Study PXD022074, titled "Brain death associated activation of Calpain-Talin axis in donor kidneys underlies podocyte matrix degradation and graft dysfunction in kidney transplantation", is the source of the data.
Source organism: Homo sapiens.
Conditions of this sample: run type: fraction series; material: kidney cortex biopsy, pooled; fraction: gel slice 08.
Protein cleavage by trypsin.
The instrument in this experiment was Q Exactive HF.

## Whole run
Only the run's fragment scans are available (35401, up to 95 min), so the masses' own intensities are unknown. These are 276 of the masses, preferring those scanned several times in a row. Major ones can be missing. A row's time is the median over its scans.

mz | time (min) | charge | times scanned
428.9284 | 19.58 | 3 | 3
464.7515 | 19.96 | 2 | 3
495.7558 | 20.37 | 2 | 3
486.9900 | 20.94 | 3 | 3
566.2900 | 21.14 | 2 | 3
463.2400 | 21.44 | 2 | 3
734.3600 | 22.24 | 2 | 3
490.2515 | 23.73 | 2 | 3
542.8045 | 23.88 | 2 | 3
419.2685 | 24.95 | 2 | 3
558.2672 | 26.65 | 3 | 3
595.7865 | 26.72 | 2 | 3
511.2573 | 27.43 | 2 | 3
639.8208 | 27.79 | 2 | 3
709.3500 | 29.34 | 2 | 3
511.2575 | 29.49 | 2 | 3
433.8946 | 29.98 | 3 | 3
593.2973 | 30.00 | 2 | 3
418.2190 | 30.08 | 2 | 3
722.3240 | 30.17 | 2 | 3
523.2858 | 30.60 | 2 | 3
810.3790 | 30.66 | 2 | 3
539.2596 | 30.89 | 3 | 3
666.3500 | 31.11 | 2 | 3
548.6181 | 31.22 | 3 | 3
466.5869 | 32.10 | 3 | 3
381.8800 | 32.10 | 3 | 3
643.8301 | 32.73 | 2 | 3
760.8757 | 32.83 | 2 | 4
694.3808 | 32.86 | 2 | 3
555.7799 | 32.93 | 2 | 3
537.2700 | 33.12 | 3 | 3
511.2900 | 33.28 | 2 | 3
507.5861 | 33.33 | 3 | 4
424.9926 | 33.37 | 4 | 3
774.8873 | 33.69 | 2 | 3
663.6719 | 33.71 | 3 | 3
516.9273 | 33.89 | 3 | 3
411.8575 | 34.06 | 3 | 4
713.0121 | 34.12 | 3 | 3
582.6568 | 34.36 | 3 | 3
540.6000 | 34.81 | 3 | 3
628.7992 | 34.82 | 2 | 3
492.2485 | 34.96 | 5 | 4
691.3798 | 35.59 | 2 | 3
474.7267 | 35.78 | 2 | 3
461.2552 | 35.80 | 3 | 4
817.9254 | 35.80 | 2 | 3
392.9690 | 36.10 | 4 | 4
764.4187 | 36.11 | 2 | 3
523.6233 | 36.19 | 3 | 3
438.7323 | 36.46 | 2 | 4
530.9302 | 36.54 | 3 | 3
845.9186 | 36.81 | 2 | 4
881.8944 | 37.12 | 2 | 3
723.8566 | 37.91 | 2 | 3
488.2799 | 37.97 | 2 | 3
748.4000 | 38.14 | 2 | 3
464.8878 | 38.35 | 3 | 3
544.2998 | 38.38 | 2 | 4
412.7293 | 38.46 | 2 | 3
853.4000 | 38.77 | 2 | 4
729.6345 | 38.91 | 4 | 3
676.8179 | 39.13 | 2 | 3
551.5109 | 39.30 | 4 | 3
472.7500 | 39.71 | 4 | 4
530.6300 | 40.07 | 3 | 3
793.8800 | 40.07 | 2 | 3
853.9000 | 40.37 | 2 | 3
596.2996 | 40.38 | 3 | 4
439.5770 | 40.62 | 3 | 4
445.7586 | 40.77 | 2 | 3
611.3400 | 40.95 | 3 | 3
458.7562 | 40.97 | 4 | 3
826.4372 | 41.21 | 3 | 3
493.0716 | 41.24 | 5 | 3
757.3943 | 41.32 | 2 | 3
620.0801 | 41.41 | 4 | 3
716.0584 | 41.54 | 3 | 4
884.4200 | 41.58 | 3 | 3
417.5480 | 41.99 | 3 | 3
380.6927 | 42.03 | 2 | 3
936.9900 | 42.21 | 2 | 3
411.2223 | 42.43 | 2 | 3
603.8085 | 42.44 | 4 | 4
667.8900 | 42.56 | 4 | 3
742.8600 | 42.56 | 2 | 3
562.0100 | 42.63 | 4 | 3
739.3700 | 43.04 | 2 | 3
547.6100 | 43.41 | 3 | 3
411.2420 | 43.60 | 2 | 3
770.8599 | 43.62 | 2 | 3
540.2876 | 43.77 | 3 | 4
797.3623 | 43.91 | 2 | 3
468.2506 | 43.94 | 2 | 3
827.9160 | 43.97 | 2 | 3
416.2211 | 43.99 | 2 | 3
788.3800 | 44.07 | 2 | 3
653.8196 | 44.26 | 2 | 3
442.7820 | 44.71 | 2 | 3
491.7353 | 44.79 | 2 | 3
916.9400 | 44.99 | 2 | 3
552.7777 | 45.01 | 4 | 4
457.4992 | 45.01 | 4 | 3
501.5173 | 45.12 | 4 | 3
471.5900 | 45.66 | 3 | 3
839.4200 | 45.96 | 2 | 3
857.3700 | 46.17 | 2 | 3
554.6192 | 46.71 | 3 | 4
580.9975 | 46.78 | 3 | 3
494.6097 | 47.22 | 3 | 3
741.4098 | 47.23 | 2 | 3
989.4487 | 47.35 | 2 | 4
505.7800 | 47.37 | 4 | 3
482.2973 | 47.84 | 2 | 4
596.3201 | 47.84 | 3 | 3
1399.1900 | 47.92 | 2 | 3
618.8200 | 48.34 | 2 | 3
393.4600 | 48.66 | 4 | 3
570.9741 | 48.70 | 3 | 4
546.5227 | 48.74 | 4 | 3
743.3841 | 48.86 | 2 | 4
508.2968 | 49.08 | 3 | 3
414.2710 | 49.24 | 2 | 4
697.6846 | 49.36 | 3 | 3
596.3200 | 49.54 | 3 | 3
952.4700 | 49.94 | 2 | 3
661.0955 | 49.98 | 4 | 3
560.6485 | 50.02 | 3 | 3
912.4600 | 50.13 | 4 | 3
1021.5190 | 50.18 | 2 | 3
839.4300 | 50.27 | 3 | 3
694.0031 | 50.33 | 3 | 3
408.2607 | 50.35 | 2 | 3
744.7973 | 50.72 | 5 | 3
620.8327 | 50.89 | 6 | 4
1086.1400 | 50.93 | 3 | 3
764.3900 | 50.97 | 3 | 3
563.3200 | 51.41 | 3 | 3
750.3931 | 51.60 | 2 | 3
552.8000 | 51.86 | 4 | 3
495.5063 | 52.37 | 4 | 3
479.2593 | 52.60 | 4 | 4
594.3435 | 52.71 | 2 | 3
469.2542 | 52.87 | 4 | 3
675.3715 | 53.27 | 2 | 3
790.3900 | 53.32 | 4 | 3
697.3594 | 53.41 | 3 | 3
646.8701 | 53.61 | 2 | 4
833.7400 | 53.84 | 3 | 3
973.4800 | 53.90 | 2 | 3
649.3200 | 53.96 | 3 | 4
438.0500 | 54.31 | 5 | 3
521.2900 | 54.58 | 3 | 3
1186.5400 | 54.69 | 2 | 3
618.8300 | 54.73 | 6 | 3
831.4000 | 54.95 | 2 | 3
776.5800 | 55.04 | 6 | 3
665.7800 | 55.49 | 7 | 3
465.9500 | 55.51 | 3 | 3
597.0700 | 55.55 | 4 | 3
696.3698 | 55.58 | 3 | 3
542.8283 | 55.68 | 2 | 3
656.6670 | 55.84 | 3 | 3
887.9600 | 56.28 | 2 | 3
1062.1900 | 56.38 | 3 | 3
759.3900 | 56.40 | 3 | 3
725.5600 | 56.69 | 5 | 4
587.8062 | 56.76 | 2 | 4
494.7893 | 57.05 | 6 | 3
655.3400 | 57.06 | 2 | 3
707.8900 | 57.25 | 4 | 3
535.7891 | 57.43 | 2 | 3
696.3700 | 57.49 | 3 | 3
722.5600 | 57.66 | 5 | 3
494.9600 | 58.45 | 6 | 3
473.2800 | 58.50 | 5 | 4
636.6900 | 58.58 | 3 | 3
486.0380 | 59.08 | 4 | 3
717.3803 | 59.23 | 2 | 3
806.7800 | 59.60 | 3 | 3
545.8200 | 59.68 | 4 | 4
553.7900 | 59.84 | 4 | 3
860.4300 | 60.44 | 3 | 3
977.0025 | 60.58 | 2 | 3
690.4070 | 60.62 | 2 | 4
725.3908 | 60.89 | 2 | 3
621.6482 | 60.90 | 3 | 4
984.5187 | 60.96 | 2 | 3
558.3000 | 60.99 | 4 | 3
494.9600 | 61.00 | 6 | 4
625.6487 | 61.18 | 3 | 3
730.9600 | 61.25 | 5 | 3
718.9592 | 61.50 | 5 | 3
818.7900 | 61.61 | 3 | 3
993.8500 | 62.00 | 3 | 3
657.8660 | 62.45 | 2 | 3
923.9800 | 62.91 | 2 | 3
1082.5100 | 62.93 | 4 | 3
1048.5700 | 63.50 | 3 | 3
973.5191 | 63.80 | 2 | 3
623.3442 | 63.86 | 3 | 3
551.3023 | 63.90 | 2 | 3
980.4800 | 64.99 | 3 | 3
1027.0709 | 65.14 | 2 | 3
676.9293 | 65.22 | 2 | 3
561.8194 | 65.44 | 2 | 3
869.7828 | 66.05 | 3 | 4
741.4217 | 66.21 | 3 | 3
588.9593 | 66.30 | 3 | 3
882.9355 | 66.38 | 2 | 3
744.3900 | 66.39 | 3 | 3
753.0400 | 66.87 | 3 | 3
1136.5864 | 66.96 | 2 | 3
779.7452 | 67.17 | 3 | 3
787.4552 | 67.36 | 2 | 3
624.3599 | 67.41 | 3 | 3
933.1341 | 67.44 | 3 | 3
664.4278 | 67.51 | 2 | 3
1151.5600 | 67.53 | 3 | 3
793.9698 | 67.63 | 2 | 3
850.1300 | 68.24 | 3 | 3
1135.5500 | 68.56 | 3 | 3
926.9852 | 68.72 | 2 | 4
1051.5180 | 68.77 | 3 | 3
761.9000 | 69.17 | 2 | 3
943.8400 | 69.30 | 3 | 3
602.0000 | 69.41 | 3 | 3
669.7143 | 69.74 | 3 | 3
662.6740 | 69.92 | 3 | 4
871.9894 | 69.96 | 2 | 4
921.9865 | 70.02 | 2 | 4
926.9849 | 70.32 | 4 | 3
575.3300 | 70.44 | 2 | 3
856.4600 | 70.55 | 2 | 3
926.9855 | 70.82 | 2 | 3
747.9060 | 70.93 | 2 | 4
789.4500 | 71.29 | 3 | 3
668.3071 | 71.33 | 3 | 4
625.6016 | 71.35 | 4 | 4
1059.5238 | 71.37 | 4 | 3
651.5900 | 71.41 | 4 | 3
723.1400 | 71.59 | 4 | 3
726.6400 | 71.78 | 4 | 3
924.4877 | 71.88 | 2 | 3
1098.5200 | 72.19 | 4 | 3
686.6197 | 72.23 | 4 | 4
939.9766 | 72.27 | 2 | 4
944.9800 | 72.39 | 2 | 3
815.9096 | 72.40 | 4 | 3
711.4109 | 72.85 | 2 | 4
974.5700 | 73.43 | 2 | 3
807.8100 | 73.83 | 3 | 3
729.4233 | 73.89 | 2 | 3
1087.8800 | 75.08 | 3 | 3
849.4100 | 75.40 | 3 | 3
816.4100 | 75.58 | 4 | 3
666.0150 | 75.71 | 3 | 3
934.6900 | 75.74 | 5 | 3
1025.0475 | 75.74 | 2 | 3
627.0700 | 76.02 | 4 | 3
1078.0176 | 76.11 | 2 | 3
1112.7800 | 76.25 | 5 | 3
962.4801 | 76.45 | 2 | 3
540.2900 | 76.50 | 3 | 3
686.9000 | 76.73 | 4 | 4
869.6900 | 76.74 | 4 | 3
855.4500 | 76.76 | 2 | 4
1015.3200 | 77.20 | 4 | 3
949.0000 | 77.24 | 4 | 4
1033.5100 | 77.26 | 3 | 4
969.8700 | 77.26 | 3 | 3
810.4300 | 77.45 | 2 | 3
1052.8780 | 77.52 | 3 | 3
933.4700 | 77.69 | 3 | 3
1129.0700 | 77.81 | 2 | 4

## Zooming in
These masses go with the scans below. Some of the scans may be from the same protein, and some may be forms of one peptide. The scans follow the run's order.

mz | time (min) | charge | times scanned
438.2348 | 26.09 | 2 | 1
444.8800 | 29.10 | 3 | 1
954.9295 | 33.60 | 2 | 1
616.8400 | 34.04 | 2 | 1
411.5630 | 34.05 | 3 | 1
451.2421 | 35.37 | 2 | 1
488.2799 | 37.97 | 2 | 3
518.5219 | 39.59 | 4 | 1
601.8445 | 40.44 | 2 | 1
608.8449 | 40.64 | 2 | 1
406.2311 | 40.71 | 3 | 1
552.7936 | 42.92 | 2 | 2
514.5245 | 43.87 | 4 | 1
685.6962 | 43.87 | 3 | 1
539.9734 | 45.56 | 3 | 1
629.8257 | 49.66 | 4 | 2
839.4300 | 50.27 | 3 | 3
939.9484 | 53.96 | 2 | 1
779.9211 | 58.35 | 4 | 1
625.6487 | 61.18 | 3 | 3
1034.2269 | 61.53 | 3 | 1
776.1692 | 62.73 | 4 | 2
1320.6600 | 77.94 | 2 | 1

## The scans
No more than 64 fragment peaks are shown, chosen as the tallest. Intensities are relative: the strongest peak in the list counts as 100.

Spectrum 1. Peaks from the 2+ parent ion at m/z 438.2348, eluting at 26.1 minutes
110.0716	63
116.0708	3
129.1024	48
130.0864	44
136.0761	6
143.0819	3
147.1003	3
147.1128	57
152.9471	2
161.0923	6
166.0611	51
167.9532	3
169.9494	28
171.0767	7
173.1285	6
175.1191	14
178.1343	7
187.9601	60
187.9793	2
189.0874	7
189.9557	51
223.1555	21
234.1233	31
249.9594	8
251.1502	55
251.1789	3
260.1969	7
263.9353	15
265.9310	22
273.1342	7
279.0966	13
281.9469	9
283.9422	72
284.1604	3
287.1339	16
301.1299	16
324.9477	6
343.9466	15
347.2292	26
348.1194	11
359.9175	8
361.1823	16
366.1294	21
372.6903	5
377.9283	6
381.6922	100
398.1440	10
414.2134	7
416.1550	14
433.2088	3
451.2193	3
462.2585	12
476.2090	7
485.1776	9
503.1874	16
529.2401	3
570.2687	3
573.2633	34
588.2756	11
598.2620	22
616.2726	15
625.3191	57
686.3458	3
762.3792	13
Peptide call: IHYDSIK (99%)
Protein: Dimethylglycine dehydrogenase, mitochondrial (DMGDH, Q9UI17)
Fragment assignments: immonium H = 110.0716, y1-18 = 129.1024, y1-17 = 130.0864, immonium Y = 136.0761, y1 = 147.1128, a2 = 223.1555, b2 = 251.1502, y2 = 260.1969, internal HY-28 = 273.1342, internal YD = 279.0966, internal HY = 301.1299, y3 = 347.2292, internal YDS-18 = 348.1194, internal YDS = 366.1294, y6-18(2+) = 372.6903, y6(2+) = 381.6922, b3 = 414.2134, internal HYD = 416.1550, y4 = 462.2585, internal HYDS = 503.1874, b4 = 529.2401, a5 = 588.2756, b5-18 = 598.2620, b5 = 616.2726, y5 = 625.3191, y6 = 762.3792

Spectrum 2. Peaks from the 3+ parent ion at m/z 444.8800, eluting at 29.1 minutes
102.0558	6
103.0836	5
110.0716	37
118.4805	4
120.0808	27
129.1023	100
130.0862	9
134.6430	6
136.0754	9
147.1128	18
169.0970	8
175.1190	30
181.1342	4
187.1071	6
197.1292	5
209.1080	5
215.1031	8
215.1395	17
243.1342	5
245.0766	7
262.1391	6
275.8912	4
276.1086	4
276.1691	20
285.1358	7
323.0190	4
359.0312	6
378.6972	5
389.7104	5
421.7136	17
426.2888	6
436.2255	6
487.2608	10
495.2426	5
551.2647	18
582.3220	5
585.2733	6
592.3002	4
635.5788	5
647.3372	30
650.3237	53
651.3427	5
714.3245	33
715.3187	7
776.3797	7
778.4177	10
Peptide call: VDEFKYQM[Oxidation]TR (99%)
Protein: Dimethylglycine dehydrogenase, mitochondrial (DMGDH, Q9UI17)
Fragment assignments: immonium E = 102.0558, immonium F = 120.0808, immonium Y = 136.0754, y1 = 175.1190, a2 = 187.1071, b2 = 215.1031, y2 = 276.1691, y6(2+) = 421.7136, y4-64 = 487.2608, y7(2+) = 495.2426, y4 = 551.2647, y5-64 = 650.3237, y5 = 714.3245, y6-64 = 778.4177

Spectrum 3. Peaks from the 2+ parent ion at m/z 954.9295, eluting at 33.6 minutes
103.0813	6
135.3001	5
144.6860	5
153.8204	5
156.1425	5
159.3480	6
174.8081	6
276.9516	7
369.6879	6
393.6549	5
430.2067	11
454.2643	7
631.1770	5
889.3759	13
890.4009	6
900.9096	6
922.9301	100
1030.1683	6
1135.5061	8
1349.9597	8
Peptide call: ARSDGTWDVETPQGSM[Oxidation]R (60%)
Protein: Dimethylglycine dehydrogenase, mitochondrial (DMGDH, Q9UI17), if the peptide is right
Fragment assignments: b4 = 430.2067, b8 = 889.3759, p-64(2+) = 922.9301, y10 = 1135.5061

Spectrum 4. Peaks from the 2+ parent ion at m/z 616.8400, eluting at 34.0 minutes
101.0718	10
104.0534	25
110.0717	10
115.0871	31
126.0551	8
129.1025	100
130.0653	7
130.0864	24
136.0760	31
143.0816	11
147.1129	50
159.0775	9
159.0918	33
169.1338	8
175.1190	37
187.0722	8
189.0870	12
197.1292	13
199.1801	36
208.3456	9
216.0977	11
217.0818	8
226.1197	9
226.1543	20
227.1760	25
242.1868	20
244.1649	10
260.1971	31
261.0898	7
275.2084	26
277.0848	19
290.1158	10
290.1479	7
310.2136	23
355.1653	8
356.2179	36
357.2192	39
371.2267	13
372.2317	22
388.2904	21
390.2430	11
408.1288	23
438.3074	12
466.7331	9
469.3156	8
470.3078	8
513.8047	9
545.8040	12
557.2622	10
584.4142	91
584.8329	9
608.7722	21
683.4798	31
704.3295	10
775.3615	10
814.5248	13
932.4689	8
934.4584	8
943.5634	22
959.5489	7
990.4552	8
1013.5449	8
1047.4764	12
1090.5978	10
Peptide call: AAM[Oxidation]EMVPVLKK (99%)
Protein: Dimethylglycine dehydrogenase, mitochondrial (DMGDH, Q9UI17)
Fragment assignments: immonium M = 104.0534, a2 = 115.0871, y1-18 = 129.1025, y1-17 = 130.0864, b2 = 143.0816, y1 = 147.1129, b3-64 = 226.1197, y2 = 275.2084, b3 = 290.1158, internal PVL = 310.2136, y3 = 388.2904, internal M[Oxidation]EM = 408.1288, internal PVLK = 438.3074, y9-64(2+) = 513.8047, y9(2+) = 545.8040, y5 = 584.4142, y6 = 683.4798, y7 = 814.5248, y8 = 943.5634, y9 = 1090.5978
Probable second peptide in the scan: WGSQAFHNMR [z=2] - y1 = 175.1190, y4 = 557.2622, y5 = 704.3295, y8 = 990.4552, y9 = 1047.4764

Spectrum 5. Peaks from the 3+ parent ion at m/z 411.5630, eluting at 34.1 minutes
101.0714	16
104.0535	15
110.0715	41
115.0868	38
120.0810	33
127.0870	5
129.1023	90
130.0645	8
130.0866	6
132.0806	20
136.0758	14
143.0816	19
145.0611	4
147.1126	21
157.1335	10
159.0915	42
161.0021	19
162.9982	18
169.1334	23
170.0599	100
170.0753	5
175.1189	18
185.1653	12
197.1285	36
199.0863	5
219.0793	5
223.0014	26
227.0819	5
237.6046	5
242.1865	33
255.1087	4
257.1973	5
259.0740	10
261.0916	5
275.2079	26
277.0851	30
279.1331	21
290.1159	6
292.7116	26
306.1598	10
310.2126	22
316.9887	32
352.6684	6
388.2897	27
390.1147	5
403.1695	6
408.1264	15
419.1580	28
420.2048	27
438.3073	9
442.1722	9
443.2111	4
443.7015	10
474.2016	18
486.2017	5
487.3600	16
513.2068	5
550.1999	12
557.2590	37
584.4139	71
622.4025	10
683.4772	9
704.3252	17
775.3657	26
The same neutral mass as scan 4, in a different charge state and at about the same time. The peaks in common include scan 4's b2, b3, y1, y2, y3, y5 and y6.
Peptide call: AAM[Oxidation]EMVPVLKK (90%); or AAMEM[Oxidation]VPVLKK (5%)
Localization is not certain.
Protein: Dimethylglycine dehydrogenase, mitochondrial (DMGDH, Q9UI17)
Fragment assignments, taking the likeliest candidate: immonium M = 104.0535, a2 = 115.0868, y1-18 = 129.1023, y1-17 = 130.0866, b2 = 143.0816, y1 = 147.1126, y2-18 = 257.1973, y2 = 275.2079, b3 = 290.1159, y5(2+) = 292.7116, internal PVL = 310.2126, y3 = 388.2897, internal M[Oxidation]EM-18 = 390.1147, internal M[Oxidation]EM = 408.1264, b4 = 419.1580, internal PVLK = 438.3073, b5-64 = 486.2017, y4 = 487.3600, b5 = 550.1999, y5 = 584.4139, y6 = 683.4772
Probable second peptide in the scan: WGSQAFHNMR [z=3] - y1 = 175.1189, y2 = 306.1598, y3 = 420.2048, y4 = 557.2590, y5 = 704.3252, y6 = 775.3657

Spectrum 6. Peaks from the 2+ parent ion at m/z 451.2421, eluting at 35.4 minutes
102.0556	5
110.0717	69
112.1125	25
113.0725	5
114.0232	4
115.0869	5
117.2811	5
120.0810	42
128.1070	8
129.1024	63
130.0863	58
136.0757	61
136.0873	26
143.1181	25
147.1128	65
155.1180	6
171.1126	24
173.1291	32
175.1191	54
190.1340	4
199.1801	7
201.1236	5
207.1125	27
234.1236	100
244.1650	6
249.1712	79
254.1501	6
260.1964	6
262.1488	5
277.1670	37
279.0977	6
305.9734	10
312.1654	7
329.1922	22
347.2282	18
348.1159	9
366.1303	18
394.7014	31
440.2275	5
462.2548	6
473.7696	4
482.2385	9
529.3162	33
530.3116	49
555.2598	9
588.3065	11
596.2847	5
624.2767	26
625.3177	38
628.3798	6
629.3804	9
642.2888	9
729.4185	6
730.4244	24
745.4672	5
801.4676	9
Against scan 1, this peptide measures about 26.01 Da heavier. Shared peaks include scan 1's y1, y2, y3, y4 and y5. Moved by the same mass: scan 1's b2 to 277.1670, b3 to 440.2275, b4 to 555.2598, b5 to 642.2888.
Peptide call: [Delta:H(2)C(2)]-IHYDSIK (55%)
Protein: Dimethylglycine dehydrogenase, mitochondrial (DMGDH, Q9UI17), if the peptide is right
Fragment assignments: immonium H = 110.0717, a1 = 112.1125, y1-18 = 129.1024, y1-17 = 130.0863, immonium Y = 136.0757, y1 = 147.1128, internal SI-28 = 173.1291, internal SI = 201.1236, a2 = 249.1712, y2 = 260.1964, b2 = 277.1670, internal YD = 279.0977, y3 = 347.2282, internal YDS-18 = 348.1159, internal YDS = 366.1303, b3 = 440.2275, y4 = 462.2548, b4 = 555.2598, b5-18 = 624.2767, y5 = 625.3177, b5 = 642.2888

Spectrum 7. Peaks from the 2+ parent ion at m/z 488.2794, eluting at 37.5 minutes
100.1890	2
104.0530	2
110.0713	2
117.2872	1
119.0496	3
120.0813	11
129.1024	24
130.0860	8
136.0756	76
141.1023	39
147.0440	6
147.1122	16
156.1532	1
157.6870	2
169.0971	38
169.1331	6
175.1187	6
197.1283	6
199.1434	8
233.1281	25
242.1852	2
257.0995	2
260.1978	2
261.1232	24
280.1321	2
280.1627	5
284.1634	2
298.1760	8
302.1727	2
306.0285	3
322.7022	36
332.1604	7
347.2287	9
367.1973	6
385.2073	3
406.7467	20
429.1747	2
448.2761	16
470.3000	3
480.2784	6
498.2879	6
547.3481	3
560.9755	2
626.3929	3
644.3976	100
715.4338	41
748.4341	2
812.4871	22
Peptide call: YPAPVTSLK (99%)
Protein: Dimethylglycine dehydrogenase, mitochondrial (DMGDH, Q9UI17)
Fragment assignments: y1-18 = 129.1024, y1-17 = 130.0860, immonium Y = 136.0756, internal PA-28 = 141.1023, y1 = 147.1122, internal PA = 169.0971, internal PV-28 = 169.1331, internal PV = 197.1283, a2 = 233.1281, y2-18 = 242.1852, y2 = 260.1978, b2 = 261.1232, internal PVT = 298.1760, internal TSL = 302.1727, y6(2+) = 322.7022, b3 = 332.1604, y3 = 347.2287, internal PVTS = 385.2073, y8(2+) = 406.7467, y4 = 448.2761, y5 = 547.3481, y6-18 = 626.3929, y6 = 644.3976, y7 = 715.4338, y8 = 812.4871

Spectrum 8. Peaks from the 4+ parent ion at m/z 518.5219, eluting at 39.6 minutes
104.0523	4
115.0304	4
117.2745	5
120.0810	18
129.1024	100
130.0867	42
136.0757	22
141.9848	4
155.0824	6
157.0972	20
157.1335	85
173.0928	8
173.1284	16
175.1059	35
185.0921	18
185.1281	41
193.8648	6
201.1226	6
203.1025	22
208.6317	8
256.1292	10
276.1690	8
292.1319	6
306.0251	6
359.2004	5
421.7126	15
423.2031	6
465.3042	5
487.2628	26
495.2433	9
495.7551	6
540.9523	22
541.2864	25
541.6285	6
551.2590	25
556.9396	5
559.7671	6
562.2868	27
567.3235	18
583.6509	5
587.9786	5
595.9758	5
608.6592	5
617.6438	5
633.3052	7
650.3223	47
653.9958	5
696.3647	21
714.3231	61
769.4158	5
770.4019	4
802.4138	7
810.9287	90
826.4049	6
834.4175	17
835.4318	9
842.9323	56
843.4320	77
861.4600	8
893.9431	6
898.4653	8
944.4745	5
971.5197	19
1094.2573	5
Compared with scan 2, the neutral mass is about 738.44 Da heavier. The peaks in common include scan 2's y2, y4, y5, y6(2+) and y7(2+).
Peptide call: LATTPVRVDEFKYQM[Oxidation]TR (99%)
Protein: Dimethylglycine dehydrogenase, mitochondrial (DMGDH, Q9UI17)
Fragment assignments: immonium M = 104.0523, immonium F = 120.0810, immonium Y = 136.0757, a2 = 157.1335, b2 = 185.1281, y3-18(2+) = 203.1025, y2 = 276.1690, y3-64 = 359.2004, y6(2+) = 421.7126, y3 = 423.2031, y4-64 = 487.2628, y7(2+) = 495.2433, y4 = 551.2590, y8(2+) = 559.7671, y13(3+) = 562.2868, internal PVRVD = 567.3235, y14(3+) = 595.9758, y5-64 = 650.3223, internal PVRVDE = 696.3647, y5 = 714.3231, y13-64(2+) = 810.9287, y13-17(2+) = 834.4175, y13(2+) = 842.9323, y13(2+) iso1 = 843.4320, b15(2+) = 898.4653

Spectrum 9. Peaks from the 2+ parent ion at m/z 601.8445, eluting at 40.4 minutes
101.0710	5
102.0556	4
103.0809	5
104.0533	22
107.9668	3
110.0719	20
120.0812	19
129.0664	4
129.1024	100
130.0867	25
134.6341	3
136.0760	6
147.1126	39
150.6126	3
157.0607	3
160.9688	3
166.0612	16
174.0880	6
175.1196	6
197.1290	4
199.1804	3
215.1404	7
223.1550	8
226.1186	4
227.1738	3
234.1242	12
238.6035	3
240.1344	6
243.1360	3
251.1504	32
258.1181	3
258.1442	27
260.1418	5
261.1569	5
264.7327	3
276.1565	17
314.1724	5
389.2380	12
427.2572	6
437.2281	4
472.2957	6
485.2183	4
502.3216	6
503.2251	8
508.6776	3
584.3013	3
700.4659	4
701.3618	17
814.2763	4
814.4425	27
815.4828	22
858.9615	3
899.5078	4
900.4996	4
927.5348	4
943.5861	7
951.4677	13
Peptide call: AGMKDVVLLEK (99%)
Protein: Dimethylglycine dehydrogenase, mitochondrial (DMGDH, Q9UI17)
Fragment assignments: a2 = 101.0710, immonium E = 102.0556, immonium M = 104.0533, b2 = 129.0664, y1-18 = 129.1024, y1-17 = 130.0867, y1 = 147.1126, internal LL-28 = 199.1804, internal LE-28 = 215.1404, internal LL = 227.1738, internal LE = 243.1360, y2-18 = 258.1442, internal MK = 260.1418, y2 = 276.1565, internal DVV = 314.1724, y3 = 389.2380, internal DVVL = 427.2572, y8(2+) = 472.2957, b5-18 = 485.2183, y4 = 502.3216, b5 = 503.2251, y6 = 700.4659, b7 = 701.3618, b8 = 814.4425, y7 = 815.4828, b9 = 927.5348, y8 = 943.5861

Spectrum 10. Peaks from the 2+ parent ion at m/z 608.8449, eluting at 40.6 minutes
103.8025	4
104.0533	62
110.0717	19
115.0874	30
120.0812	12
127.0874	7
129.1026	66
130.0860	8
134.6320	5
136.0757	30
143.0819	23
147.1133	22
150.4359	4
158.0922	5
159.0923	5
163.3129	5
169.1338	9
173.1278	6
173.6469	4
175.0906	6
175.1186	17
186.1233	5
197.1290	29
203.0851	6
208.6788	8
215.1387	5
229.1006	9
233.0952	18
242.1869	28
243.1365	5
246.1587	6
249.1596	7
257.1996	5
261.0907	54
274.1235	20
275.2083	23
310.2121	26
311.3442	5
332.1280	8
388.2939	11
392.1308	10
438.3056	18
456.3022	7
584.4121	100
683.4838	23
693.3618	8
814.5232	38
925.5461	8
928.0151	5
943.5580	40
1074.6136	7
Compared with scan 4, the neutral mass is about 15.99 Da lighter. Recurring here: scan 4's b2, y1, y2, y3, y5, y6, y7 and y8. Moved by the same mass: that scan's b3 to 274.1235, y9 to 1074.6136.
Peptide call: AAMEMVPVLKK (99%)
Protein: Dimethylglycine dehydrogenase, mitochondrial (DMGDH, Q9UI17)
Fragment assignments: immonium M = 104.0533, a2 = 115.0874, y1-18 = 129.1026, y1-17 = 130.0860, b2 = 143.0819, y1 = 147.1133, internal VP-28 = 169.1338, internal AM-28 = 175.0906, internal VP = 197.1290, internal AM = 203.0851, internal ME-28 = 233.0952, internal LK = 242.1869, y2-18 = 257.1996, internal ME = 261.0907, b3 = 274.1235, y2 = 275.2083, internal PVL = 310.2121, internal AME = 332.1280, y3 = 388.2939, internal MEM = 392.1308, internal PVLK = 438.3056, y5 = 584.4121, y6 = 683.4838, y7 = 814.5232, y8-18 = 925.5461, y8 = 943.5580, y9 = 1074.6136

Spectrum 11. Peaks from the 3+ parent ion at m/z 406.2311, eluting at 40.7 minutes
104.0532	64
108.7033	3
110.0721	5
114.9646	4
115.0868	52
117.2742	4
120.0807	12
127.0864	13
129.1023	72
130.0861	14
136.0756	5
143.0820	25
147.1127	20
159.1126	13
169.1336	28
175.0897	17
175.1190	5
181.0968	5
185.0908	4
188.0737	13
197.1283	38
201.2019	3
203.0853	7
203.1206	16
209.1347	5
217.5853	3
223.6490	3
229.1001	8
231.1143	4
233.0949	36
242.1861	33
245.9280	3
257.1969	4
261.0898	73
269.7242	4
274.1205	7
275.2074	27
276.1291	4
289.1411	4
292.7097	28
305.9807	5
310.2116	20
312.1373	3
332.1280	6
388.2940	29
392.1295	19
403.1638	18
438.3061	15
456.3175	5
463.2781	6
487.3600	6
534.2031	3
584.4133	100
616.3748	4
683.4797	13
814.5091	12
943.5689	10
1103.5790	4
The same neutral mass as scan 10, at another charge and at about the same time. The peaks in common include that scan's b2, b3, y1, y2, y3, y5, y6 and y8.
Peptide call: AAMEMVPVLKK (99%)
Protein: Dimethylglycine dehydrogenase, mitochondrial (DMGDH, Q9UI17)
Fragment assignments: immonium M = 104.0532, a2 = 115.0868, y1-18 = 129.1023, y1-17 = 130.0861, b2 = 143.0820, y1 = 147.1127, internal VP-28 = 169.1336, internal AM-28 = 175.0897, internal VP = 197.1283, internal AM = 203.0853, internal MV-28 = 203.1206, internal MV = 231.1143, internal ME-28 = 233.0949, internal LK = 242.1861, y2-18 = 257.1969, internal ME = 261.0898, b3 = 274.1205, y2 = 275.2074, y5(2+) = 292.7097, internal PVL = 310.2116, internal AME = 332.1280, y3 = 388.2940, internal MEM = 392.1295, b4 = 403.1638, internal PVLK = 438.3061, y8-18(2+) = 463.2781, y4 = 487.3600, b5 = 534.2031, y5 = 584.4133, y6 = 683.4797, y8 = 943.5689

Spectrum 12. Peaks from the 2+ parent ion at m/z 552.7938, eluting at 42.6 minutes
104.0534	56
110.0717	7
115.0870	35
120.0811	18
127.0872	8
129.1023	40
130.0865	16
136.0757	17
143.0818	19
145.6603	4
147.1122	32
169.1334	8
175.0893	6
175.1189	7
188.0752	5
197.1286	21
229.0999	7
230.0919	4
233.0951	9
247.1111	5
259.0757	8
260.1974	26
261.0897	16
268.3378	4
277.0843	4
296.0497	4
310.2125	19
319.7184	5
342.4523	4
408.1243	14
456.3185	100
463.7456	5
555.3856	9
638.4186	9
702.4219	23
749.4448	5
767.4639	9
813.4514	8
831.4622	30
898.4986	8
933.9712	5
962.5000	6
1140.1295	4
Compared with scan 4, the neutral mass is about 128.09 Da lighter. Recurring here: that scan's b2 and y1. Shifted by that mass: that scan's y3 to 260.1974 (y2 here), y5 to 456.3185 (y4 here), y6 to 555.3856 (y5 here), y9 to 962.5000 (y8 here).
Peptide call: AAMEM[Oxidation]VPVLK (99%)
Protein: Dimethylglycine dehydrogenase, mitochondrial (DMGDH, Q9UI17)
Fragment assignments: immonium M = 104.0534, a2 = 115.0870, y1-18 = 129.1023, y1-17 = 130.0865, b2 = 143.0818, y1 = 147.1122, internal VP-28 = 169.1334, internal VP = 197.1286, internal ME-28 = 233.0951, internal M[Oxidation]V = 247.1111, internal EM[Oxidation]-18 = 259.0757, y2 = 260.1974, internal ME = 261.0897, internal EM[Oxidation] = 277.0843, internal PVL = 310.2125, internal MEM[Oxidation] = 408.1243, y4 = 456.3185, y5 = 555.3856, y6-64 = 638.4186, y6 = 702.4219, y7-64 = 767.4639, y7-18 = 813.4514, y7 = 831.4622, y8 = 962.5000

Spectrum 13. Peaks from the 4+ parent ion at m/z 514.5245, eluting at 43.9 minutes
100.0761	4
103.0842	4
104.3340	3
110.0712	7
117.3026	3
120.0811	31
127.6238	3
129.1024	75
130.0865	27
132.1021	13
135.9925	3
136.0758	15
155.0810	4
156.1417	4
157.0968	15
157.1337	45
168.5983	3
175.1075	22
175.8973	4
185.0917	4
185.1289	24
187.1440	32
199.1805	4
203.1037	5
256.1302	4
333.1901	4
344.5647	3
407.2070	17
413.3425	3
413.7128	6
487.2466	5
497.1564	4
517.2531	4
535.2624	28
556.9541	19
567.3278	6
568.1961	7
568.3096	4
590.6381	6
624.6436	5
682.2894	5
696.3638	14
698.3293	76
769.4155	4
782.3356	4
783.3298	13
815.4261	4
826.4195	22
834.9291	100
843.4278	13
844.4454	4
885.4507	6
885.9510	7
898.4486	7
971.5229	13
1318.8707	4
Against scan 8, this peptide measures about 15.99 Da lighter. Shared peaks include that scan's b2. Shifted by that mass, divided by the ion's charge: that scan's y3 to 407.2070, y4 to 535.2624, y5 to 698.3293, y6(2+) to 413.7128, y7(2+) to 487.2466.
Peptide call: LATTPVRVDEFKYQMTR (99%)
Protein: Dimethylglycine dehydrogenase, mitochondrial (DMGDH, Q9UI17)
Fragment assignments: immonium F = 120.0811, immonium Y = 136.0758, a2 = 157.1337, internal TT-28 = 175.1075, internal TT-18 = 185.0917, b2 = 185.1289, internal TT = 203.1037, y3 = 407.2070, y6(2+) = 413.7128, y7(2+) = 487.2466, y4-18 = 517.2531, y4 = 535.2624, y13(3+) = 556.9541, y14(3+) = 590.6381, internal PVRVDE = 696.3638, y5 = 698.3293, y6 = 826.4195, y13(2+) = 834.9291, y14(2+) = 885.4507, y14(2+) iso1 = 885.9510

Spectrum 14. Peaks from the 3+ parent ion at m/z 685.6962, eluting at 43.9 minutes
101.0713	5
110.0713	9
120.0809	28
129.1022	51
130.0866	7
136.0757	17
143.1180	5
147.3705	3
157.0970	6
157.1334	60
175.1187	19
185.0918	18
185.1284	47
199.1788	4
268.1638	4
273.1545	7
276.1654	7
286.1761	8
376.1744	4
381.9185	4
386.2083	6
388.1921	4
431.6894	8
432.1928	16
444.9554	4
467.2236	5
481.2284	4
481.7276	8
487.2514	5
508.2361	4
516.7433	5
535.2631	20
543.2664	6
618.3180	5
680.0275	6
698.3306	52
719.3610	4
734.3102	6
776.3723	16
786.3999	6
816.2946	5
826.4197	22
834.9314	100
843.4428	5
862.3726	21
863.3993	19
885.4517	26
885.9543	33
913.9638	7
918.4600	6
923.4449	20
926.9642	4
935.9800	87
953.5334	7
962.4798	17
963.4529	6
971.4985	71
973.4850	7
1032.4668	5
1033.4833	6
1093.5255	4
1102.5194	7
The same neutral mass as scan 13, at another charge and at about the same time. Shared peaks include that scan's b2, y4, y5, y6, y7(2+), y13(2+) and y14(2+).
Peptide call: LATTPVRVDEFKYQMTR (99%)
Protein: Dimethylglycine dehydrogenase, mitochondrial (DMGDH, Q9UI17)
Fragment assignments: immonium Q = 101.0713, immonium F = 120.0809, immonium Y = 136.0757, a2 = 157.1334, y1 = 175.1187, b2 = 185.1284, b3-18 = 268.1638, y2 = 276.1654, b3 = 286.1761, y7(2+) = 487.2514, y4 = 535.2631, y8-17(2+) = 543.2664, p-17(3+) = 680.0275, y5 = 698.3306, y12(2+) = 786.3999, y6 = 826.4197, y13(2+) = 834.9314, y14(2+) = 885.4517, y14(2+) iso1 = 885.9543, y15-18(2+) = 926.9642, y15(2+) = 935.9800, b9 = 953.5334, y16-18(2+) = 962.4798, y16(2+) = 971.4985, y7 = 973.4850, y8 = 1102.5194

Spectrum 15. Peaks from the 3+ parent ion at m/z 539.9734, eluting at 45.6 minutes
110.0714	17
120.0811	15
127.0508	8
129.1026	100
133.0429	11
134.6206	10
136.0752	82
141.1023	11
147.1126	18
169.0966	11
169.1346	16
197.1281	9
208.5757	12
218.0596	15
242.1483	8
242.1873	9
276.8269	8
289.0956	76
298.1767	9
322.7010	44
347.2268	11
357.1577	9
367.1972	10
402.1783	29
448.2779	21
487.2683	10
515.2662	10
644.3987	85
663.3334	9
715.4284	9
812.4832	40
Compared with scan 7, this peptide measures about 642.35 Da heavier. The peaks in common include that scan's y1, y3, y4, y6, y6(2+), y7 and y8.
Peptide call: C[Carbamidomethyl]GALLKYPAPVTSLK (99%)
Protein: Dimethylglycine dehydrogenase, mitochondrial (DMGDH, Q9UI17)
Fragment assignments: y1-18 = 129.1026, a1 = 133.0429, immonium Y = 136.0752, internal PA-28 = 141.1023, y1 = 147.1126, internal PA = 169.0966, internal PV-28 = 169.1346, internal PV = 197.1281, b2 = 218.0596, internal GAL = 242.1483, y2-18 = 242.1873, b3 = 289.0956, internal PVT = 298.1767, y6(2+) = 322.7010, y3 = 347.2268, b4 = 402.1783, y4 = 448.2779, a5 = 487.2683, b5 = 515.2662, y6 = 644.3987, y7 = 715.4284, y8 = 812.4832

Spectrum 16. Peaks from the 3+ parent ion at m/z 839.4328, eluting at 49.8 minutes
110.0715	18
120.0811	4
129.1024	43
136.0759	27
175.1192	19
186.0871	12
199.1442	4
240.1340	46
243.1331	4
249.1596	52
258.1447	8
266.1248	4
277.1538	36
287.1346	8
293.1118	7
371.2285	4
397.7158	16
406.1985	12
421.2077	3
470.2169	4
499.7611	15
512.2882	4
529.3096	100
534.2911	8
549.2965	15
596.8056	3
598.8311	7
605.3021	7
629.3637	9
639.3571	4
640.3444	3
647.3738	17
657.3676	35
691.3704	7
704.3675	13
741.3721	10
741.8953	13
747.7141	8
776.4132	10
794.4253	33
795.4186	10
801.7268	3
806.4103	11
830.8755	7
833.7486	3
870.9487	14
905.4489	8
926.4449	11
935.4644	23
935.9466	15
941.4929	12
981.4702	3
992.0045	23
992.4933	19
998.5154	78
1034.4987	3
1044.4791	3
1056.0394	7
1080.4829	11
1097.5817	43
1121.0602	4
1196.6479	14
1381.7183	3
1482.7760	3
Peptide call: LYEKLEEETGQVVGFHQPGSIR (99%)
Protein: Dimethylglycine dehydrogenase, mitochondrial (DMGDH, Q9UI17)
Fragment assignments: immonium H = 110.0715, immonium F = 120.0811, immonium Y = 136.0759, y1 = 175.1192, internal GQ = 186.0871, internal VV = 199.1442, internal EK-18 = 240.1340, internal LE = 243.1331, a2 = 249.1596, internal EK = 258.1447, internal HQ = 266.1248, b2 = 277.1538, internal TGQ = 287.1346, internal YE = 293.1118, internal EKL = 371.2285, y7(2+) = 397.7158, b3 = 406.1985, internal YEK = 421.2077, internal GFHQ = 470.2169, y9(2+) = 499.7611, y5-17 = 512.2882, y5 = 529.3096, b4 = 534.2911, y10(2+) = 549.2965, y11(2+) = 598.8311, b5-18 = 629.3637, y6-18 = 639.3571, y6-17 = 640.3444, b5 = 647.3738, y6 = 657.3676, y13(2+) = 691.3704, y19(3+) = 704.3675, y14(2+) = 741.8953, b6 = 776.4132, y7 = 794.4253, y15(2+) = 806.4103, p-17(3+) = 833.7486, y16(2+) = 870.9487, b7 = 905.4489, y17-18(2+) = 926.4449, y17(2+) = 935.4644, y8 = 941.4929, y18(2+) = 992.0045, y9 = 998.5154, b8 = 1034.4987, y19(2+) = 1056.0394, y10 = 1097.5817, y11 = 1196.6479, y13 = 1381.7183, y14 = 1482.7760

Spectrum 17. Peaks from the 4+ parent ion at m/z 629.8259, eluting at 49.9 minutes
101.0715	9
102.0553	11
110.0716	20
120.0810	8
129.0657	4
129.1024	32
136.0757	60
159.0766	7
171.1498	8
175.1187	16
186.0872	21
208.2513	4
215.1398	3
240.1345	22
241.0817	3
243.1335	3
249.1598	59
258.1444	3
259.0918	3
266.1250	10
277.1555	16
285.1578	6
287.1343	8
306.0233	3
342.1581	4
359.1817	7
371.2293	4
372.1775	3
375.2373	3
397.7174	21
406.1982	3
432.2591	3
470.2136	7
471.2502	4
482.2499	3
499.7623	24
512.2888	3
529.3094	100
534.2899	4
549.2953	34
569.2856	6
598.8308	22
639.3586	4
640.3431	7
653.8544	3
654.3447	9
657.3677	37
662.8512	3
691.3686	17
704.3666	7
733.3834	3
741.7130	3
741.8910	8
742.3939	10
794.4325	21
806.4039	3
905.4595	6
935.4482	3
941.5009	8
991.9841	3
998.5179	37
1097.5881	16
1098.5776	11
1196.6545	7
The same neutral mass as scan 16, in a different charge state and at about the same time. Shared peaks include scan 16's y11, y11(2+), y13(2+), y14(2+), y15(2+), y17(2+), y18(2+) and y19(3+).
Peptide call: LYEKLEEETGQVVGFHQPGSIR (99%)
Protein: Dimethylglycine dehydrogenase, mitochondrial (DMGDH, Q9UI17)
Fragment assignments: immonium Q = 101.0715, immonium E = 102.0553, immonium H = 110.0716, immonium F = 120.0810, immonium Y = 136.0757, internal TG = 159.0766, y1 = 175.1187, internal GQ = 186.0872, internal LE-28 = 215.1398, internal EK-18 = 240.1345, internal EE-18 = 241.0817, internal LE = 243.1335, a2 = 249.1598, internal EK = 258.1444, internal EE = 259.0918, internal HQ = 266.1250, b2 = 277.1555, internal GQV = 285.1578, internal TGQ = 287.1343, internal GFH = 342.1581, internal EKL = 371.2293, internal LEE = 372.1775, y3 = 375.2373, y7(2+) = 397.7174, b3 = 406.1982, y4 = 432.2591, internal GFHQ = 470.2136, y8(2+) = 471.2502, y9(2+) = 499.7623, y5-17 = 512.2888, y5 = 529.3094, b4 = 534.2899, y10(2+) = 549.2953, y11(2+) = 598.8308, y6-18 = 639.3586, y6-17 = 640.3431, y12-18(2+) = 653.8544, y12-17(2+) = 654.3447, y6 = 657.3677, y12(2+) = 662.8512, y13(2+) = 691.3686, y19(3+) = 704.3666, y14-17(2+) = 733.3834, y14(2+) = 741.8910, y14(2+) iso1 = 742.3939, y7 = 794.4325, y15(2+) = 806.4039, b7 = 905.4595, y17(2+) = 935.4482, y8 = 941.5009, y18(2+) = 991.9841, y9 = 998.5179, y10 = 1097.5881, y11 = 1196.6545

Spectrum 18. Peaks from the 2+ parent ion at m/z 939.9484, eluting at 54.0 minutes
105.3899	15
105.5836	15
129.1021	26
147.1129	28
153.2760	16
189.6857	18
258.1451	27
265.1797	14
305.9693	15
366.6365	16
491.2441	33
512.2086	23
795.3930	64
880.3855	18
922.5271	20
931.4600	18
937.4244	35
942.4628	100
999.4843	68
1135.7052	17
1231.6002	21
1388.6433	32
Peptide call: [Gln->pyro-Glu]-QERDGLLFGPYESQEK (90%)
Protein: Dimethylglycine dehydrogenase, mitochondrial (DMGDH, Q9UI17)
Fragment assignments: y1-18 = 129.1021, y1 = 147.1129, y2-18 = 258.1451, y4 = 491.2441, b4 = 512.2086, b7 = 795.3930, y8 = 937.4244, b8 = 942.4628, b9 = 999.4843, b12 = 1388.6433

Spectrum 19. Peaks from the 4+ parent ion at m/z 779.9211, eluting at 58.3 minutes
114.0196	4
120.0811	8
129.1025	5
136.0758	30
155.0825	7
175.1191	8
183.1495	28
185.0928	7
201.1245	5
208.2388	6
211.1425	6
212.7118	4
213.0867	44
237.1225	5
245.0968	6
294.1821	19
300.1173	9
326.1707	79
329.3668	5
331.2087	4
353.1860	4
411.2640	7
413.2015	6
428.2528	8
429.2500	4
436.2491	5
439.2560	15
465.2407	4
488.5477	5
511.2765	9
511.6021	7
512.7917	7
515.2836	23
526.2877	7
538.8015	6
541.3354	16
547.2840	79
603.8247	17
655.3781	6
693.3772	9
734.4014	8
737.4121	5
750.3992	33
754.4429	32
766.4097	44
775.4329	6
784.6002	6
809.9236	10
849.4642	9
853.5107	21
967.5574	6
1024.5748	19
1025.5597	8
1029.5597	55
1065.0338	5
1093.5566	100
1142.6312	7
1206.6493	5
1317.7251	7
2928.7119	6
Peptide call: KADIINVVNGPITYSPDILPM[Oxidation]VGPHQGVR (99%)
Protein: Dimethylglycine dehydrogenase, mitochondrial (DMGDH, Q9UI17)
Fragment assignments: immonium Y = 136.0758, internal GP = 155.0825, y1 = 175.1191, internal PI-28 = 183.1495, internal SP = 185.0928, internal PI = 211.1425, internal PD = 213.0867, internal PM[Oxidation] = 245.0968, internal SPD = 300.1173, internal PDI = 326.1707, y3 = 331.2087, internal SPDI = 413.2015, b4 = 428.2528, internal PDIL = 439.2560, y14(3+) = 511.2765, b10(2+) = 512.7917, y10-64(2+) = 515.2836, b5 = 541.3354, y10(2+) = 547.2840, y11(2+) = 603.8247, b6 = 655.3781, y6 = 693.3772, b7-17 = 737.4121, y7 = 750.3992, b7 = 754.4429, y14(2+) = 766.4097, y15(2+) = 809.9236, y8 = 849.4642, b8 = 853.5107, b9 = 967.5574, b10 = 1024.5748, y10-64 = 1029.5597, y10 = 1093.5566, y11 = 1206.6493

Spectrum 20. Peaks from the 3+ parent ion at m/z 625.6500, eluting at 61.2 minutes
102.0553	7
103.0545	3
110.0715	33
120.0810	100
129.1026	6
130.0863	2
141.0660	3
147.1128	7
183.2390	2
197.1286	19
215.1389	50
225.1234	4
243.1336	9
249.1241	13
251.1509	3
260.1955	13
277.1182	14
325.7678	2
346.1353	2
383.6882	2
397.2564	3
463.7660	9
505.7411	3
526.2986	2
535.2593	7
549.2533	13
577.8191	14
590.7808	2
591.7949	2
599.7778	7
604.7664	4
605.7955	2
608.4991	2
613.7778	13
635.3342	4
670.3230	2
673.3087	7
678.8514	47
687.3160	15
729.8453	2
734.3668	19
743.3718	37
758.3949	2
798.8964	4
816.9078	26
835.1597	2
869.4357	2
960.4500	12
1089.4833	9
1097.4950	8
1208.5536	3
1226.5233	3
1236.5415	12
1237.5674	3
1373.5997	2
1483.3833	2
Peptide call: ELFESDLDRIMEHIK (99%)
Protein: Dimethylglycine dehydrogenase, mitochondrial (DMGDH, Q9UI17)
Fragment assignments: a1 = 102.0553, immonium H = 110.0715, immonium F = 120.0810, y1-18 = 129.1026, y1-17 = 130.0863, y1 = 147.1128, a2 = 215.1389, b2-18 = 225.1234, b2 = 243.1336, internal FE-28 = 249.1241, internal HI = 251.1509, y2 = 260.1955, internal FE = 277.1182, y3 = 397.2564, y7(2+) = 463.7660, y4 = 526.2986, y9(2+) = 577.8191, y10(2+) = 635.3342, y11(2+) = 678.8514, y12-18(2+) = 734.3668, y12(2+) = 743.3718, y13(2+) = 816.9078

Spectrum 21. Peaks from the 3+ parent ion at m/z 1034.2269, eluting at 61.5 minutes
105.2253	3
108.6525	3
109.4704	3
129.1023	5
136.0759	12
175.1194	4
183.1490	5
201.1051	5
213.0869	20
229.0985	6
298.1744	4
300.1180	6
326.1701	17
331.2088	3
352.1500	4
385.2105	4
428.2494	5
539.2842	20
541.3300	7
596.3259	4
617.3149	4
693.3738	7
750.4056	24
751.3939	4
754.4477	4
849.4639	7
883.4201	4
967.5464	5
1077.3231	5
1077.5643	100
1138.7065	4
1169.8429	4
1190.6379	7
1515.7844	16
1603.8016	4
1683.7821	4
Against scan 19, the neutral mass is about 16.00 Da lighter. The peaks in common include that scan's b5, b7, b9, y1, y3, y6, y7 and y8. Moved by the same mass, divided by the ion's charge: scan 19's y10 to 1077.5643, y10(2+) to 539.2842, y11 to 1190.6379.
Peptide call: KADIINVVNGPITYSPDILPMVGPHQGVR (90%)
Protein: Dimethylglycine dehydrogenase, mitochondrial (DMGDH, Q9UI17)
Fragment assignments: immonium Y = 136.0759, y1 = 175.1194, internal PM-28 = 201.1051, internal PD = 213.0869, internal PM = 229.0985, internal SPD = 300.1180, internal PDI = 326.1701, y3 = 331.2088, internal TYS = 352.1500, b4 = 428.2494, y10(2+) = 539.2842, b5 = 541.3300, y5 = 596.3259, y6 = 693.3738, y7 = 750.4056, b7 = 754.4477, y8 = 849.4639, b9 = 967.5464, y10 = 1077.5643, y11 = 1190.6379, y14 = 1515.7844

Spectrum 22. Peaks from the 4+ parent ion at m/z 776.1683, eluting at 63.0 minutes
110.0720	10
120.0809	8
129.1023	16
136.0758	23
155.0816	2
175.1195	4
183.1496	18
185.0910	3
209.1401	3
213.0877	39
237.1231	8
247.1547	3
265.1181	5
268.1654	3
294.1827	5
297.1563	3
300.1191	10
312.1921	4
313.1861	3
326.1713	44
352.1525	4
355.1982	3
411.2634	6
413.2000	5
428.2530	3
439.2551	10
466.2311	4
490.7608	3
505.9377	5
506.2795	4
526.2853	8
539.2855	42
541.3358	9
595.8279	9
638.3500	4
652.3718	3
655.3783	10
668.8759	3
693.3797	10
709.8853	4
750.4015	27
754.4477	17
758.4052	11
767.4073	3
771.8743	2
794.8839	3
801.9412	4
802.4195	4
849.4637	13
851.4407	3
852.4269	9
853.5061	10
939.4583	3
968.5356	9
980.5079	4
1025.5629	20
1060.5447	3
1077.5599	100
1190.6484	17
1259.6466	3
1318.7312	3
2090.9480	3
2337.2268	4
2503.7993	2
Relative to scan 21, the neutral mass is about 0.99 Da heavier. Shared peaks include that scan's b7, y1, y6, y7, y8, y10, y10(2+) and y11. Shifted by that mass: that scan's b9 to 968.5356.
Peptide call: KADIINVVN[Deamidated]GPITYSPDILPMVGPHQGVR (99%)
Protein: Dimethylglycine dehydrogenase, mitochondrial (DMGDH, Q9UI17)
Fragment assignments: immonium H = 110.0720, immonium Y = 136.0758, internal GP = 155.0816, y1 = 175.1195, internal SP = 185.0910, internal PD = 213.0877, internal TY-28 = 237.1231, internal TY = 265.1181, internal GPI = 268.1654, internal PIT-18 = 294.1827, b3-18 = 297.1563, internal SPD = 300.1191, internal PIT = 312.1921, internal NVV = 313.1861, internal PDI = 326.1713, internal TYS = 352.1525, b4 = 428.2530, internal PDIL = 439.2551, y9(2+) = 490.7608, y14(3+) = 505.9377, y10(2+) = 539.2855, b5 = 541.3358, y11(2+) = 595.8279, b6-17 = 638.3500, y12(2+) = 652.3718, b6 = 655.3783, b13(2+) = 668.8759, y6 = 693.3797, y13(2+) = 709.8853, y7 = 750.4015, b7 = 754.4477, y14(2+) = 758.4052, y8 = 849.4637, b8 = 853.5061, b9 = 968.5356, y9 = 980.5079, b10 = 1025.5629, y10-17 = 1060.5447, y10 = 1077.5599, y11 = 1190.6484, b13-18 = 1318.7312

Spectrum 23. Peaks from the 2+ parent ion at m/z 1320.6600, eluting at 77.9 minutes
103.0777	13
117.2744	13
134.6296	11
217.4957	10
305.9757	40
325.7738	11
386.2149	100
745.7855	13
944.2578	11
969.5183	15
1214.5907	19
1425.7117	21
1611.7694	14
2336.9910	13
Peptide call: YLSDWILHGEPPFDLIELDPNR via the M+1 peak (60%)
Protein: Dimethylglycine dehydrogenase, mitochondrial (DMGDH, Q9UI17), if the peptide is right
Fragment assignments: y8 = 969.5183, y10-17 = 1214.5907, y12 = 1425.7117, y14 = 1611.7694

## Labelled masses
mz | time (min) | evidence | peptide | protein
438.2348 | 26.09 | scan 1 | IHYDSIK | DMGDH
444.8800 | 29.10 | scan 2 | VDEFKYQM[Oxidation]TR | DMGDH
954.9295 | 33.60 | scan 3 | ARSDGTWDVETPQGSM[Oxidation]R (uncertain) | DMGDH, if the peptide is right
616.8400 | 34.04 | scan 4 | AAM[Oxidation]EMVPVLKK | DMGDH
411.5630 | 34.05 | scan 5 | AAM[Oxidation]EMVPVLKK (site uncertain) | DMGDH
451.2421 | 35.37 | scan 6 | [Delta:H(2)C(2)]-IHYDSIK (uncertain) | DMGDH, if the peptide is right
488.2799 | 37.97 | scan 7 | YPAPVTSLK | DMGDH
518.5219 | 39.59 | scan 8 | LATTPVRVDEFKYQM[Oxidation]TR | DMGDH
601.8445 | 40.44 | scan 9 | AGMKDVVLLEK | DMGDH
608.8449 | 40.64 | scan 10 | AAMEMVPVLKK | DMGDH
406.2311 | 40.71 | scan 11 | AAMEMVPVLKK | DMGDH
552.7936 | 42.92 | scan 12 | AAMEM[Oxidation]VPVLK | DMGDH
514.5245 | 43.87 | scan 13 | LATTPVRVDEFKYQMTR | DMGDH
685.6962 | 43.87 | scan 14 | LATTPVRVDEFKYQMTR | DMGDH
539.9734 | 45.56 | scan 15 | C[Carbamidomethyl]GALLKYPAPVTSLK | DMGDH
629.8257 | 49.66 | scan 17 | LYEKLEEETGQVVGFHQPGSIR | DMGDH
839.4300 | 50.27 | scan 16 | LYEKLEEETGQVVGFHQPGSIR | DMGDH
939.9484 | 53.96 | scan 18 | [Gln->pyro-Glu]-QERDGLLFGPYESQEK | DMGDH
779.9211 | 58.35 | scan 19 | KADIINVVNGPITYSPDILPM[Oxidation]VGPHQGVR | DMGDH
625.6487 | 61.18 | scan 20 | ELFESDLDRIMEHIK | DMGDH
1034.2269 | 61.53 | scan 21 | KADIINVVNGPITYSPDILPMVGPHQGVR | DMGDH
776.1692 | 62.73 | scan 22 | KADIINVVN[Deamidated]GPITYSPDILPMVGPHQGVR | DMGDH
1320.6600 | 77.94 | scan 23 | YLSDWILHGEPPFDLIELDPNR via the M+1 peak (uncertain) | DMGDH, if the peptide is right

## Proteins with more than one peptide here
- Scans 1, 2, 4, 5, 7, 8, 9, 10, 11, 12, 13, 14, 15, 16, 17, 18, 19, 20, 21 and 22: 12 peptides of Dimethylglycine dehydrogenase, mitochondrial (DMGDH, Q9UI17). These scans cover residues 71-81, 108-153, 209-223, 302-317 and 336-389 of its 866 residues. Scans 3, 6 and 23 may belong here too.